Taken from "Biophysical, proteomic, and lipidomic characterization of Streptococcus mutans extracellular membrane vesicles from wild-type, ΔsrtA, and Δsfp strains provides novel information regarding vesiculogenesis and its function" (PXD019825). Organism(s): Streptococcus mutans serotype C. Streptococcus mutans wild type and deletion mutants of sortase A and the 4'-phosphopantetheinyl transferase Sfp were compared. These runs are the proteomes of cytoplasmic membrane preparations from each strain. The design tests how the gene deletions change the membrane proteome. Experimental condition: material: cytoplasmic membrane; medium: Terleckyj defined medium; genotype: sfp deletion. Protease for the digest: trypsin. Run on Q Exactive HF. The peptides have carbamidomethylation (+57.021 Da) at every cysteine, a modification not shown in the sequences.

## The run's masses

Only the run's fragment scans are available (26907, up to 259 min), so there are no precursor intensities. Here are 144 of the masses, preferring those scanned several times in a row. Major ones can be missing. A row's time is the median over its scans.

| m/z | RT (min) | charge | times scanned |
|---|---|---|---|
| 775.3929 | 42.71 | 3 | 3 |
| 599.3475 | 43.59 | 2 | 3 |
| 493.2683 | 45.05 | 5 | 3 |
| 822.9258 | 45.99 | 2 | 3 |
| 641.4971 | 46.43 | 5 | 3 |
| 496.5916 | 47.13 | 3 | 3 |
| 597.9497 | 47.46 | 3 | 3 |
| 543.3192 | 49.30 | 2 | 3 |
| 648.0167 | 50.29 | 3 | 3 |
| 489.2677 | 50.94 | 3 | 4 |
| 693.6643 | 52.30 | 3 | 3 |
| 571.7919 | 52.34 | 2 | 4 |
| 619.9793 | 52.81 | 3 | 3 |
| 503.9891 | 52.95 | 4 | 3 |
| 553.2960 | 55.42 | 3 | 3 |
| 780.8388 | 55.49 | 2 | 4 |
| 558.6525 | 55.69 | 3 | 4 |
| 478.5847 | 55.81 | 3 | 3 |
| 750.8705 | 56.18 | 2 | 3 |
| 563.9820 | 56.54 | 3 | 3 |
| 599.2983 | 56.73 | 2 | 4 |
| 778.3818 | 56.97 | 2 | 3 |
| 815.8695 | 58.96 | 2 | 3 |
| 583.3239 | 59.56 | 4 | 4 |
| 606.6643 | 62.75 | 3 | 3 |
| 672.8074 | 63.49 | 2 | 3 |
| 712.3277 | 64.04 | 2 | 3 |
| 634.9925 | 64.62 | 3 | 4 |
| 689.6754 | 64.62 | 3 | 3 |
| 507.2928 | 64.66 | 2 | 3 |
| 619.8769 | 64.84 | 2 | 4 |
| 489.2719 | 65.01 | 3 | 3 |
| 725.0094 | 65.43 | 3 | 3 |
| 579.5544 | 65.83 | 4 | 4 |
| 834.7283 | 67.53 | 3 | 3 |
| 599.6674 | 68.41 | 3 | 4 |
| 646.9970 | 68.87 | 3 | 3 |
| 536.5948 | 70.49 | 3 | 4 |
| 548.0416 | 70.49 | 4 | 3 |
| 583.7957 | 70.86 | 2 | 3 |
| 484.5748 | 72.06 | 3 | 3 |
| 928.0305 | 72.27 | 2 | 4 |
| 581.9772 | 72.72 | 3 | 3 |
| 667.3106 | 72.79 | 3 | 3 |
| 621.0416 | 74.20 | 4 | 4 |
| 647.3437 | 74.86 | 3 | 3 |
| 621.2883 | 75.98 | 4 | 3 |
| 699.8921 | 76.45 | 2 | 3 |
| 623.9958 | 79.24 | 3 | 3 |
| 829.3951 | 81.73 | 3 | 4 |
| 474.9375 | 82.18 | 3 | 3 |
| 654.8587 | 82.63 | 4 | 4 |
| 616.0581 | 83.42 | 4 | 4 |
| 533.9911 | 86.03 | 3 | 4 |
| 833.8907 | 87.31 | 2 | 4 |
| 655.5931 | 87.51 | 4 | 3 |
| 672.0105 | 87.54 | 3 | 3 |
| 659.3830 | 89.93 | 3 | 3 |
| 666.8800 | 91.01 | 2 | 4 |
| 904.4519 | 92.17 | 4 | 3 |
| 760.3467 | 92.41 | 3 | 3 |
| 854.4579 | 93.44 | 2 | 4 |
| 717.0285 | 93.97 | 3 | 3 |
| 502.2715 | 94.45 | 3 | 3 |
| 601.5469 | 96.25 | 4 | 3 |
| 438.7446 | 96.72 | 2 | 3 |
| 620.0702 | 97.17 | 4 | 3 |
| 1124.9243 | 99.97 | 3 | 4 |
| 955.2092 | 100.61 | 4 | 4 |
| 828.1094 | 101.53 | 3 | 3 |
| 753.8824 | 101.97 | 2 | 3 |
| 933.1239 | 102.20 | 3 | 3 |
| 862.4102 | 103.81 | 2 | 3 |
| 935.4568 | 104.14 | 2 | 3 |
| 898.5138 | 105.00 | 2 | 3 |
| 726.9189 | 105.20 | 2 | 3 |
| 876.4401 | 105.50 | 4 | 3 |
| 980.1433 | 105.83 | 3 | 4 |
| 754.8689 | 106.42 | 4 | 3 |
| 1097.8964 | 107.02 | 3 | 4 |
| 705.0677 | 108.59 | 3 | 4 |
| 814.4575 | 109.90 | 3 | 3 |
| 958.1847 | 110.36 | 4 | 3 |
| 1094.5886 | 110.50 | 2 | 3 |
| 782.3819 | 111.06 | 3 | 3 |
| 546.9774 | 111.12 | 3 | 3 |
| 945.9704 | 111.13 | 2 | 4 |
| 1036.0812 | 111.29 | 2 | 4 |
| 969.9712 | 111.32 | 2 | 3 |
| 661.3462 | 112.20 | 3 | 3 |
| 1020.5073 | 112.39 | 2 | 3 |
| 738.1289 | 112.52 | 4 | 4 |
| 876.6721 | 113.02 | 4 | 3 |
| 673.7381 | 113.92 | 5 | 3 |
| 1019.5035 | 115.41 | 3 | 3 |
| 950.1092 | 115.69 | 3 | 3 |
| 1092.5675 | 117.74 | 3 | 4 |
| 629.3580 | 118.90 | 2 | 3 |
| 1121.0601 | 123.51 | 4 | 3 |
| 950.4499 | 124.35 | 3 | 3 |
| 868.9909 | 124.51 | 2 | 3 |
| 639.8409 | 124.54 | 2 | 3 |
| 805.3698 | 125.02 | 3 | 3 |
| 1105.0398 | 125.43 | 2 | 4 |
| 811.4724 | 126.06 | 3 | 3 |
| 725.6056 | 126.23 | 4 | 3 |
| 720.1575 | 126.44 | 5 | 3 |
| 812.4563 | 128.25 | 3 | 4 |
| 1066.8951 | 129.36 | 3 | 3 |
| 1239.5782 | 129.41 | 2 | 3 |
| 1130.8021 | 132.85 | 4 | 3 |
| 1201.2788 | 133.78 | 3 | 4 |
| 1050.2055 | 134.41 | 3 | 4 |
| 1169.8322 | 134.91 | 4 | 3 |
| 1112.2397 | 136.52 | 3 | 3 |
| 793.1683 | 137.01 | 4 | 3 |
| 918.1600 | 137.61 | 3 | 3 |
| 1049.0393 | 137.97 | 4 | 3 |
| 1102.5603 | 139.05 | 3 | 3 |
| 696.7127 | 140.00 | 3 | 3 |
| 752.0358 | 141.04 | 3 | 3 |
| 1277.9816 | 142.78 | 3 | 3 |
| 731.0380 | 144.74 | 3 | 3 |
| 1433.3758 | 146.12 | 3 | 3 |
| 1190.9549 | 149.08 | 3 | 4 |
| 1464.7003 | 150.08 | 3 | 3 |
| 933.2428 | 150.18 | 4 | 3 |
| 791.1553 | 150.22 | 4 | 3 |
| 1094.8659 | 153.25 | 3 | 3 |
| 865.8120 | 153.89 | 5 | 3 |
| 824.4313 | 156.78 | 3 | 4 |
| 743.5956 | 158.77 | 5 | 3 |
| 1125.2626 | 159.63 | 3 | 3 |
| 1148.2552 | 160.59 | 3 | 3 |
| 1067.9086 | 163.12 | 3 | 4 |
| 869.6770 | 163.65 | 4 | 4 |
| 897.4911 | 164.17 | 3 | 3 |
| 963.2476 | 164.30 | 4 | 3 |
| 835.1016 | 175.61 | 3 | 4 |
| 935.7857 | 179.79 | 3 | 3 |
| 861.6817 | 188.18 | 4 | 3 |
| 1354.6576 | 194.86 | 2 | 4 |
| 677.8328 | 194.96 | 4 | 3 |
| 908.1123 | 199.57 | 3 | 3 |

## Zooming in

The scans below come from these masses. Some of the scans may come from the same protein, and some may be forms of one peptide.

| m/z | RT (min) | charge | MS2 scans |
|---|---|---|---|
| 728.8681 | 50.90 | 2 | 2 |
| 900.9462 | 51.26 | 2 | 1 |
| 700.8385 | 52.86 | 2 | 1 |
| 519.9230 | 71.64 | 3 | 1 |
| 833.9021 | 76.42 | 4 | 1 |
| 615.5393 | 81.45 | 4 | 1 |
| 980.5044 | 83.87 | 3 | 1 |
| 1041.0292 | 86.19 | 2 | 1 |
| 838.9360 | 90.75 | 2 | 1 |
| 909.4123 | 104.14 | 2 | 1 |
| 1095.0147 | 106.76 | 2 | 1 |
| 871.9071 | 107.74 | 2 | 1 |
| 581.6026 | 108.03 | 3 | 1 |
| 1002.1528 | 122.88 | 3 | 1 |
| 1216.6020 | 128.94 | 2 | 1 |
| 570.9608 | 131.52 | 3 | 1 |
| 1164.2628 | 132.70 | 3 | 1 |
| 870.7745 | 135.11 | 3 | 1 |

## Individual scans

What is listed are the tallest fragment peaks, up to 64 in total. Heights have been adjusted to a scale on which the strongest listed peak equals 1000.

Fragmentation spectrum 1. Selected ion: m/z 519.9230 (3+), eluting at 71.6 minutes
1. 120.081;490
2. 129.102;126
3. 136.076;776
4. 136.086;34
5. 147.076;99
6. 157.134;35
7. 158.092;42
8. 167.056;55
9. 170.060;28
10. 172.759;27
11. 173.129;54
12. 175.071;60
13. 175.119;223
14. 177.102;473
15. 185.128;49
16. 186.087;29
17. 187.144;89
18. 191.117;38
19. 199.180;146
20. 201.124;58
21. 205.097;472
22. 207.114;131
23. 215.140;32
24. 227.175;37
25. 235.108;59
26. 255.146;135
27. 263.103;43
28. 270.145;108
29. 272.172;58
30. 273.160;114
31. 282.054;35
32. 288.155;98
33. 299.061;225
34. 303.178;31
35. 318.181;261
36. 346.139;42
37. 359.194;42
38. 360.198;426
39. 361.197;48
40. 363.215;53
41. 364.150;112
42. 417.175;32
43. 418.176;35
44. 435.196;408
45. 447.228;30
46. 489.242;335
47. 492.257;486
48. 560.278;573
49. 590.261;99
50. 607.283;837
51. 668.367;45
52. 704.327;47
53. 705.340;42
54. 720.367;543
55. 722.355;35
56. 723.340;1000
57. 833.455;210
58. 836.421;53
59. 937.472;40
Call: SSLAFDTIYAEGQR, probability 99%
Interpreted peaks: 175.119 is y1+, 303.178 is y2+, 360.198 is y3+, 489.242 is y4+, 560.278 is y5+, 723.340 is y6+, 836.421 is y7+, 937.472 is y8+, 175.071 is b2+, 288.155 is b3+, 359.194 is b4+, 158.092 is y1-NH3+, 270.145 is b3-H2O+, 704.327 is b7-H2O+, 147.076 is a2+, 157.134 is LA-CO internal, 173.129 is SL-CO internal, 185.128 is LA internal, 186.087 is GQ internal, 187.144 is TI-CO internal, 201.124 is SL internal, 207.114 is YA-CO internal, 215.140 is TI internal, 235.108 is YA internal, 263.103 is FD internal, 346.139 is FDT-H2O internal, 364.150 is FDT internal, 120.081 is immonium F, 136.076 is immonium Y
Probable co-eluting peptide: GFLLDGYPR, charge 2, m/z 519.27; its peaks: 205.097 is b2+, 272.172 is y2+, 318.181 is b3+, 492.257 is y4+, 607.283 is y5+, 720.367 is y6+, 833.455 is y7+

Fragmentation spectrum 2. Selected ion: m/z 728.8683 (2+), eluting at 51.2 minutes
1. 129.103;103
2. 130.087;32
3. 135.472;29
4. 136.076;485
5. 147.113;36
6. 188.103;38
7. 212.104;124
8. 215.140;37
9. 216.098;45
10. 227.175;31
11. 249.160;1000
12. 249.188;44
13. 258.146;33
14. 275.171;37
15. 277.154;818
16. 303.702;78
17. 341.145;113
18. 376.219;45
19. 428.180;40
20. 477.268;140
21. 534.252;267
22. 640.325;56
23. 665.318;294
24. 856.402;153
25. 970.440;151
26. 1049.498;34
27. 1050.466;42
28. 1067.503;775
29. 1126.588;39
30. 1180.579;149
Call: YLLPNESYTTQK, probability 99%
Interpreted peaks: 147.113 is y1+, 275.171 is y2+, 376.219 is y3+, 477.268 is y4+, 640.325 is y5+, 856.402 is y7+, 970.440 is y8+, 1067.503 is y9+, 534.252 is y9++, 1180.579 is y10+, 277.154 is b2+, 129.103 is y1-H2O+, 130.087 is y1-NH3+, 258.146 is y2-NH3+, 1049.498 is y9-H2O+, 1050.466 is y9-NH3+, 249.160 is a2+, 212.104 is PN internal, 227.175 is LL internal, 341.145 is PNE internal, 428.180 is PNES internal, 136.076 is immonium Y

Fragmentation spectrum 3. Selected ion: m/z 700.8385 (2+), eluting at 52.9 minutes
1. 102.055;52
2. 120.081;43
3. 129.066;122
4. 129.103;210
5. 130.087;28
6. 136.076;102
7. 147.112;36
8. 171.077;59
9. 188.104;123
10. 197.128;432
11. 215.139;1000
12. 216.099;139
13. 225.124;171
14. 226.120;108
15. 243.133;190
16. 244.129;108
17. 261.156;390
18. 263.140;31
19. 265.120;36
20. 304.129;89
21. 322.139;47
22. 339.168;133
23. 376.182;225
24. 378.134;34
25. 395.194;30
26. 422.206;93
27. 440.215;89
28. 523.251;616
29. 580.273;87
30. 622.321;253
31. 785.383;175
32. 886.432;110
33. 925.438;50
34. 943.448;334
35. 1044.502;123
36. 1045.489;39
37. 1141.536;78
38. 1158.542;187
Call: EINTGTYVFDNK, probability 99%
Interpreted peaks: 147.112 is y1+, 261.156 is y2+, 376.182 is y3+, 523.251 is y4+, 622.321 is y5+, 785.383 is y6+, 886.432 is y7+, 943.448 is y8+, 1044.502 is y9+, 1158.542 is y10+, 243.133 is b2+, 129.103 is y1-H2O+, 130.087 is y1-NH3+, 244.129 is y2-NH3+, 925.438 is y8-H2O+, 225.124 is b2-H2O+, 339.168 is b3-H2O+, 440.215 is b4-H2O+, 102.055 is a1+, 215.139 is a2+, 188.104 is NT-CO internal, 216.099 is NT internal, 263.140 is YV internal, 265.120 is TY internal, 304.129 is GTY-H2O internal, 322.139 is GTY internal, 120.081 is immonium F, 136.076 is immonium Y

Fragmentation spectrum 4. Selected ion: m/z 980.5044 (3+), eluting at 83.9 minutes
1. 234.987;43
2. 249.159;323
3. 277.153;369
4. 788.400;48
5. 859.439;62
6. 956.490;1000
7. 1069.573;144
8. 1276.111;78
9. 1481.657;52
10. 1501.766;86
Call: YLLPNESYTTQKGEFVIPANSLANNR, probability 60%
Interpreted peaks: 788.400 is y7+, 859.439 is y8+, 956.490 is y9+, 1069.573 is y10+, 1501.766 is y14+, 277.153 is b2+, 249.159 is a2+

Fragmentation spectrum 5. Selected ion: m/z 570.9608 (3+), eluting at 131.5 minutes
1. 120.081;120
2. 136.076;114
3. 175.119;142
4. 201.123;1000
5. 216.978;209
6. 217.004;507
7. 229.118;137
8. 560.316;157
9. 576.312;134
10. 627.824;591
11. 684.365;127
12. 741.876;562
Call: DIDIPFEGIISNISR + a sodium ion in place of a proton (+21.982 Da) (site open), probability 40%
Interpreted peaks: 175.119 is y1+, 576.312 is y5+, 627.824 is y11++, 684.365 is y12++, 741.876 is y13++, 229.118 is b2+, 201.123 is a2+, 120.081 is immonium F

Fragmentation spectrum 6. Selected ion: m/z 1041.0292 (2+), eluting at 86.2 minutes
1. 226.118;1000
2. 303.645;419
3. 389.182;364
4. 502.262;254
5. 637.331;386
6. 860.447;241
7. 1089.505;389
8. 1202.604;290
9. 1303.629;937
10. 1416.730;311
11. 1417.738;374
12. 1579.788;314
Call: LPQYYLTLNDVNGENISK, probability 90%
Interpreted peaks: 860.447 is y8+, 1089.505 is y10+, 1202.604 is y11+, 1303.629 is y12+, 1416.730 is y13+, 1579.788 is y14+, 502.262 is b4+, 226.118 is PQ internal, 389.182 is PQY internal, 1417.738 is y13+ isotope

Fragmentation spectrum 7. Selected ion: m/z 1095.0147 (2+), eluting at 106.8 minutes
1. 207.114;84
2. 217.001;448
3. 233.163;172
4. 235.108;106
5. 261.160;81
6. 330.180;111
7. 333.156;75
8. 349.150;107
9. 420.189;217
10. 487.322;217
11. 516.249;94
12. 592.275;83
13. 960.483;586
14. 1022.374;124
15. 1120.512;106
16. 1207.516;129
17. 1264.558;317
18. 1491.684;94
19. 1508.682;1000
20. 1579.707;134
Call: LFSFNAPFGSCPTCDGLGIK at M+1, probability 90%
Interpreted peaks: 487.322 is y5+, 960.483 is y9+, 1120.512 is y10+, 1264.558 is y12+, 1508.682 is y14+, 1579.707 is y15+, 261.160 is b2+, 1491.684 is y14-NH3+, 330.180 is b3-H2O+, 592.275 is b5-NH3+, 233.163 is a2+, 207.114 is FS-CO internal, 235.108 is FS internal, 333.156 is FNA internal, 349.150 is SFN internal, 420.189 is SFNA internal

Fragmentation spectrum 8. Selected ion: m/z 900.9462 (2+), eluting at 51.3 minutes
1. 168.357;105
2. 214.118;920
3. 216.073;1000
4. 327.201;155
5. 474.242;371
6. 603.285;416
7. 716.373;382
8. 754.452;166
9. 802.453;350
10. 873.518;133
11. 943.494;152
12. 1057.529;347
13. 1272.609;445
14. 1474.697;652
Call: VNISDSQNNILEQGNR, probability 99%
Interpreted peaks: 474.242 is y4+, 603.285 is y5+, 716.373 is y6+, 943.494 is y8+, 1057.529 is y9+, 1272.609 is y11+, 1474.697 is y13+, 214.118 is b2+, 327.201 is b3+

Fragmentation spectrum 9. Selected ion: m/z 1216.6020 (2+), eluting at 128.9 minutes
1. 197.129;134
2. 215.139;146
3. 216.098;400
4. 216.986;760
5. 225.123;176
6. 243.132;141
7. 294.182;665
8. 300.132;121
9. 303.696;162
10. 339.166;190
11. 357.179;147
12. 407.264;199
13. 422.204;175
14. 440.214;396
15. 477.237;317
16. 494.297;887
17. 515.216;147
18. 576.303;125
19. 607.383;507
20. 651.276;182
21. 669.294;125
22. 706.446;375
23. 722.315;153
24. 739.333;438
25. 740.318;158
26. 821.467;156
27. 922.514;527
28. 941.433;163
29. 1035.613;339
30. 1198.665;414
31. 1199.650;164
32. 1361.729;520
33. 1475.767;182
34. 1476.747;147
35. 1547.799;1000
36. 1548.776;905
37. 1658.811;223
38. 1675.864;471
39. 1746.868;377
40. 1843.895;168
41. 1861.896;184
Call: EINTNNAQGEYYLTDVISIFK, probability 99%
Interpreted peaks: 294.182 is y2+, 407.264 is y3+, 494.297 is y4+, 607.383 is y5+, 706.446 is y6+, 821.467 is y7+, 922.514 is y8+, 1035.613 is y9+, 1198.665 is y10+, 1361.729 is y11+, 1547.799 is y13+, 1675.864 is y14+, 1746.868 is y15+, 243.132 is b2+, 357.179 is b3+, 1658.811 is y14-NH3+, 1843.895 is y16-NH3+, 225.123 is b2-H2O+, 339.166 is b3-H2O+, 440.214 is b4-H2O+, 669.294 is b6-NH3+, 739.333 is b7-H2O+, 740.318 is b7-NH3+, 215.139 is a2+, 216.098 is NT internal

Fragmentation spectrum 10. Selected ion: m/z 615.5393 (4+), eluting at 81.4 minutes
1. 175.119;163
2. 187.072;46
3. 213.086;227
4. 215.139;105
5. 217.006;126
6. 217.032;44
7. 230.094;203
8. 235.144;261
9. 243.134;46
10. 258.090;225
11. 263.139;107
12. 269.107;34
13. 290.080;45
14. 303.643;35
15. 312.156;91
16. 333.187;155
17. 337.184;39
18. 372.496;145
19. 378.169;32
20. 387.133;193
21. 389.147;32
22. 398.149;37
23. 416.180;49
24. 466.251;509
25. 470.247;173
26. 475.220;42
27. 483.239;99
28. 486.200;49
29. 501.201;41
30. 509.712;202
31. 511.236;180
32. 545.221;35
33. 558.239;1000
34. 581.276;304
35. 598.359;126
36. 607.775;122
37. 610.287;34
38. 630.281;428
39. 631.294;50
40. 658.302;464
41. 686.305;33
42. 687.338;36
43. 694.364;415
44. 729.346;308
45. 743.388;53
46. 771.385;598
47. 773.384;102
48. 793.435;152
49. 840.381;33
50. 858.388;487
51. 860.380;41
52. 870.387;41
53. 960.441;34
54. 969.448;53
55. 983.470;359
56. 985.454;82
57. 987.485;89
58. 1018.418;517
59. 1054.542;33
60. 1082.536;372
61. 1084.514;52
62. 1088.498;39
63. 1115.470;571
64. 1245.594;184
Call: IEMHFLPDVYVPCEVCHGTR, probability 99%
Interpreted peaks: 175.119 is y1+, 333.187 is y3+, 470.247 is y4+, 630.281 is y5+, 729.346 is y6+, 858.388 is y7+, 1018.418 is y8+, 509.712 is y8++, 1115.470 is y9+, 558.239 is y9++, 372.496 is y9+++, 607.775 is y10++, 243.134 is b2+, 511.236 is b4+, 658.302 is b5+, 771.385 is b6+, 983.470 is b8+, 1082.536 is b9+, 1245.594 is b10+, 840.381 is y7-H2O+, 501.201 is y8-NH3++, 215.139 is a2+, 483.239 is a4+, 743.388 is a6+, 1054.542 is a9+, 213.086 is PD internal, 230.094 is PC-CO internal, 235.144 is VY-CO internal, 258.090 is PC internal, 263.139 is VY internal, 269.107 is MH internal, 290.080 is CE internal, 312.156 is PDV internal, 378.169 is DVY internal, 387.133 is PCE internal, 389.147 is CEV internal, 398.149 is EMH internal, 475.220 is PDVY internal, 486.200 is VPCE internal, 545.221 is EMHF internal

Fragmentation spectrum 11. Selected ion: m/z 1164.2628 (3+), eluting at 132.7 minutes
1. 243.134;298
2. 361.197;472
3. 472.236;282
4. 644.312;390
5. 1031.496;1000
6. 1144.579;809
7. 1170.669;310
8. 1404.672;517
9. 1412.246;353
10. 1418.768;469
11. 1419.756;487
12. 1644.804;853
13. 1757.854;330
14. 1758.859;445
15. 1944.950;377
Call: IETGAVLTNGTYIVDSVIGENTVITHSMIEASR, probability 60%
Interpreted peaks: 1031.496 is y9+, 1144.579 is y10+, 1644.804 is y15+, 243.134 is b2+, 472.236 is b5+

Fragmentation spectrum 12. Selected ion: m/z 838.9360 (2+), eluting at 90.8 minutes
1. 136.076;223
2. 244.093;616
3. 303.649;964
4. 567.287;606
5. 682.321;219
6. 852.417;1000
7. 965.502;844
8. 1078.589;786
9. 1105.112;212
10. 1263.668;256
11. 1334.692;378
Call: AGDVANALLAVDQYTR, probability 99%
Interpreted peaks: 567.287 is y4+, 682.321 is y5+, 852.417 is y7+, 965.502 is y8+, 1078.589 is y9+, 1263.668 is y11+, 1334.692 is y12+, 244.093 is b3+, 136.076 is immonium Y

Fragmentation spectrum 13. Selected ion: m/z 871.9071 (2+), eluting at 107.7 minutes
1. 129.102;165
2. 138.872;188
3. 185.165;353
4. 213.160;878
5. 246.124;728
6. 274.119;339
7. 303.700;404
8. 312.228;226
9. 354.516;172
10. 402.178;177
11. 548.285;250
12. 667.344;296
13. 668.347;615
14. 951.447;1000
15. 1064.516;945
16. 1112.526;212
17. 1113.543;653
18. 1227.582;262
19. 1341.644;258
Call: SWQNYISNAMAQAMK, probability 90%
Interpreted peaks: 548.285 is y5+, 951.447 is y9+, 1064.516 is y10+, 1227.582 is y11+, 1341.644 is y12+, 274.119 is b2+, 402.178 is b3+, 129.102 is y1-H2O+, 246.124 is a2+

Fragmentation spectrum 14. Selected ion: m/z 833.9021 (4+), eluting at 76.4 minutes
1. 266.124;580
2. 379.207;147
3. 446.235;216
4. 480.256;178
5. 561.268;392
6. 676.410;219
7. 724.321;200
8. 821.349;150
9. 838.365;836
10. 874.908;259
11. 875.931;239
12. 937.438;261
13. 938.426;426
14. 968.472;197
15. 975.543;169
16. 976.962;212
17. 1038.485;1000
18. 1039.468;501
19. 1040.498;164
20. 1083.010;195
Call: AGHLTYIGNAEVGHDVNFGAGTITVNYDGQNK, probability 90%
Interpreted peaks: 446.235 is y4+, 561.268 is y5+, 724.321 is y6+, 838.365 is y7+, 937.438 is y8+, 1038.485 is y9+, 266.124 is b3+, 379.207 is b4+, 480.256 is b5+, 874.908 is b17++, 976.962 is b19++, 821.349 is y7-NH3+, 1083.010 is b22-NH3++

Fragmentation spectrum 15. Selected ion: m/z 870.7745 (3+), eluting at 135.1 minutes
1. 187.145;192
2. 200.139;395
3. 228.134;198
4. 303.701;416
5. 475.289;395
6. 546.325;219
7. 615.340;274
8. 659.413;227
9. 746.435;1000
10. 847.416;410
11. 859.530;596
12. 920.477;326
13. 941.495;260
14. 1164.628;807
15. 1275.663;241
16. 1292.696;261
Call: QVYLTSPDDWLQSSMISLATQVK, probability 90%
Interpreted peaks: 475.289 is y4+, 546.325 is y5+, 659.413 is y6+, 746.435 is y7+, 859.530 is y8+, 1164.628 is y11+, 1292.696 is y12+, 228.134 is b2+, 1275.663 is y12-NH3+, 200.139 is a2+

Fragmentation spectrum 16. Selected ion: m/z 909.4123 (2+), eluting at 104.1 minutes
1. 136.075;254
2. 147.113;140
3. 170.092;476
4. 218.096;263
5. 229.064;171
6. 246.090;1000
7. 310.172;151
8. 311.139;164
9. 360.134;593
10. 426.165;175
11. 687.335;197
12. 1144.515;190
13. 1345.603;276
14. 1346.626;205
Call: NMNINSYFFYDVYK, probability 99%
Interpreted peaks: 147.113 is y1+, 310.172 is y2+, 687.335 is y5+, 1144.515 is y8+, 1345.603 is y10+, 246.090 is b2+, 360.134 is b3+, 229.064 is b2-NH3+, 218.096 is a2+, 311.139 is YF internal, 426.165 is FYD internal, 136.075 is immonium Y

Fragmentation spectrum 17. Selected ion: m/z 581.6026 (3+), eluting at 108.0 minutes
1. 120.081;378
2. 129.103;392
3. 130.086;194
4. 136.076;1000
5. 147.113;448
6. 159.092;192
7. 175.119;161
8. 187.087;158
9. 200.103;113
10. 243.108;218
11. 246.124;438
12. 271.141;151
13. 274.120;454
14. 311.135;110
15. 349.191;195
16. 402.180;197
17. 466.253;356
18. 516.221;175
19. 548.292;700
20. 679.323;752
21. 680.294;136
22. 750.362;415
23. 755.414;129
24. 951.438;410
Same neutral mass as scan 13, at another charge and at about the same time. The peaks in common include that scan's b2+, b3+, y5+ and y9+.
Call: SWQNYISNAMAQAMK, probability 99%
Interpreted peaks: 147.113 is y1+, 349.191 is y3+, 548.292 is y5+, 679.323 is y6+, 750.362 is y7+, 951.438 is y9+, 274.120 is b2+, 402.180 is b3+, 516.221 is b4+, 129.103 is y1-H2O+, 130.086 is y1-NH3+, 246.124 is a2+, 200.103 is AQ internal, 243.108 is QN internal, 271.141 is AQA internal, 136.076 is immonium Y, 159.092 is immonium W

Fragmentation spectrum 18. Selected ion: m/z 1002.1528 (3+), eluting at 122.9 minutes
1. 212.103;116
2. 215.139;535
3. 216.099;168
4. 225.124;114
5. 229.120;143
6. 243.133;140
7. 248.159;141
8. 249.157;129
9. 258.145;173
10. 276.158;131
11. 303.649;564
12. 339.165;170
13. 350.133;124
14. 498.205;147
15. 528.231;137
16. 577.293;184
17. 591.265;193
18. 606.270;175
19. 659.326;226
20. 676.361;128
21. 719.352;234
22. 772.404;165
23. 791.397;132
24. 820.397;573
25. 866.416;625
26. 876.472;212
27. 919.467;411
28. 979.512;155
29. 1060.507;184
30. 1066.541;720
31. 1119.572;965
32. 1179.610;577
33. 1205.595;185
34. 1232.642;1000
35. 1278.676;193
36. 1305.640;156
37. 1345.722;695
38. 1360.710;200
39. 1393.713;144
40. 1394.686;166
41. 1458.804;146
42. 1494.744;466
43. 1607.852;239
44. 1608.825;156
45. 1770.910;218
Relative to scan 9, the neutral mass is about 572.25 Da heavier. Recurring here: that scan's b2+. Shifted by that mass: scan 9's y2+ to 866.416 (y7+ here), y3+ to 979.512 (y8+ here), y4+ to 1066.541 (y9+ here), y5+ to 1179.610 (y10+ here), y6+ to 1278.676 (y11+ here).
Call: EINTNNAQGEYYLTDVISIFKEADEK, probability 99%
Interpreted peaks: 276.158 is y2+, 591.265 is y5+, 719.352 is y6+, 866.416 is y7+, 979.512 is y8+, 1066.541 is y9+, 1179.610 is y10+, 1278.676 is y11+, 1393.713 is y12+, 1494.744 is y13+, 1607.852 is y14+, 1770.910 is y15+, 1060.507 is y18++, 243.133 is b2+, 258.145 is y2-H2O+, 225.124 is b2-H2O+, 339.165 is b3-H2O+, 215.139 is a2+, 350.133 is GEY internal

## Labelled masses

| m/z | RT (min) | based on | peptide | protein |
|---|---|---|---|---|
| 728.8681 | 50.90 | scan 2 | YLLPNESYTTQK | dexA |
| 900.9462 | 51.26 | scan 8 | VNISDSQNNILEQGNR | dexA |
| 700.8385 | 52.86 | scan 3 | EINTGTYVFDNK | glmU |
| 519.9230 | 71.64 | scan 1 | SSLAFDTIYAEGQR | uvrA |
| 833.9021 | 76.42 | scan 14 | AGHLTYIGNAEVGHDVNFGAGTITVNYDGQNK | glmU |
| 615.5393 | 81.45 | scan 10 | IEMHFLPDVYVPCEVCHGTR | uvrA |
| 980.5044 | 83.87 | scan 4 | YLLPNESYTTQKGEFVIPANSLANNR (uncertain) | dexA, if the peptide is right |
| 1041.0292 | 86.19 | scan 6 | LPQYYLTLNDVNGENISK | dexA |
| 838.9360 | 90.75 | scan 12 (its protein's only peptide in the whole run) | AGDVANALLAVDQYTR | gldA (rests on one peptide) |
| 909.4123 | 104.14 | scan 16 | NMNINSYFFYDVYK | dexA |
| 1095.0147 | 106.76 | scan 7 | LFSFNAPFGSCPTCDGLGIK at M+1 | uvrA |
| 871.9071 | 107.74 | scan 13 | SWQNYISNAMAQAMK | dexA |
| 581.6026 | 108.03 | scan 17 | SWQNYISNAMAQAMK | dexA |
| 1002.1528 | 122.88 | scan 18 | EINTNNAQGEYYLTDVISIFKEADEK | glmU |
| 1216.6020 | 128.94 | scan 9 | EINTNNAQGEYYLTDVISIFK | glmU |
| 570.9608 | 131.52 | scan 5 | DIDIPFEGIISNISR, carrying a sodium ion in place of a proton (+21.982 Da) at an undetermined site (only a guess) | uvrA, if the peptide is right |
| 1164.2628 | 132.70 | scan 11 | IETGAVLTNGTYIVDSVIGENTVITHSMIEASR (uncertain) | glmU, if the peptide is right |
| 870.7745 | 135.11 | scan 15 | QVYLTSPDDWLQSSMISLATQVK | a variant or close relative of dexA |

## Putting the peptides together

- Scans 1, 7 and 10: 3 peptides of UvrABC system protein A (uvrA, P72481). These scans cover residues 39-52, 265-284 and 751-770 of its 943 residues. Scan 5 may belong here too.
- Scans 2, 6, 8, 13, 15, 16 and 17: 6 peptides of Dextranase (dexA, Q54443) or of its close relatives. Scan 4 may belong here too.
- Scans 3, 9, 14 and 18: 4 peptides of Bifunctional protein GlmU (glmU, Q8DSX2). These scans cover residues 167-178, 186-211 and 360-391 of its 459 residues. Scan 11 may belong here too.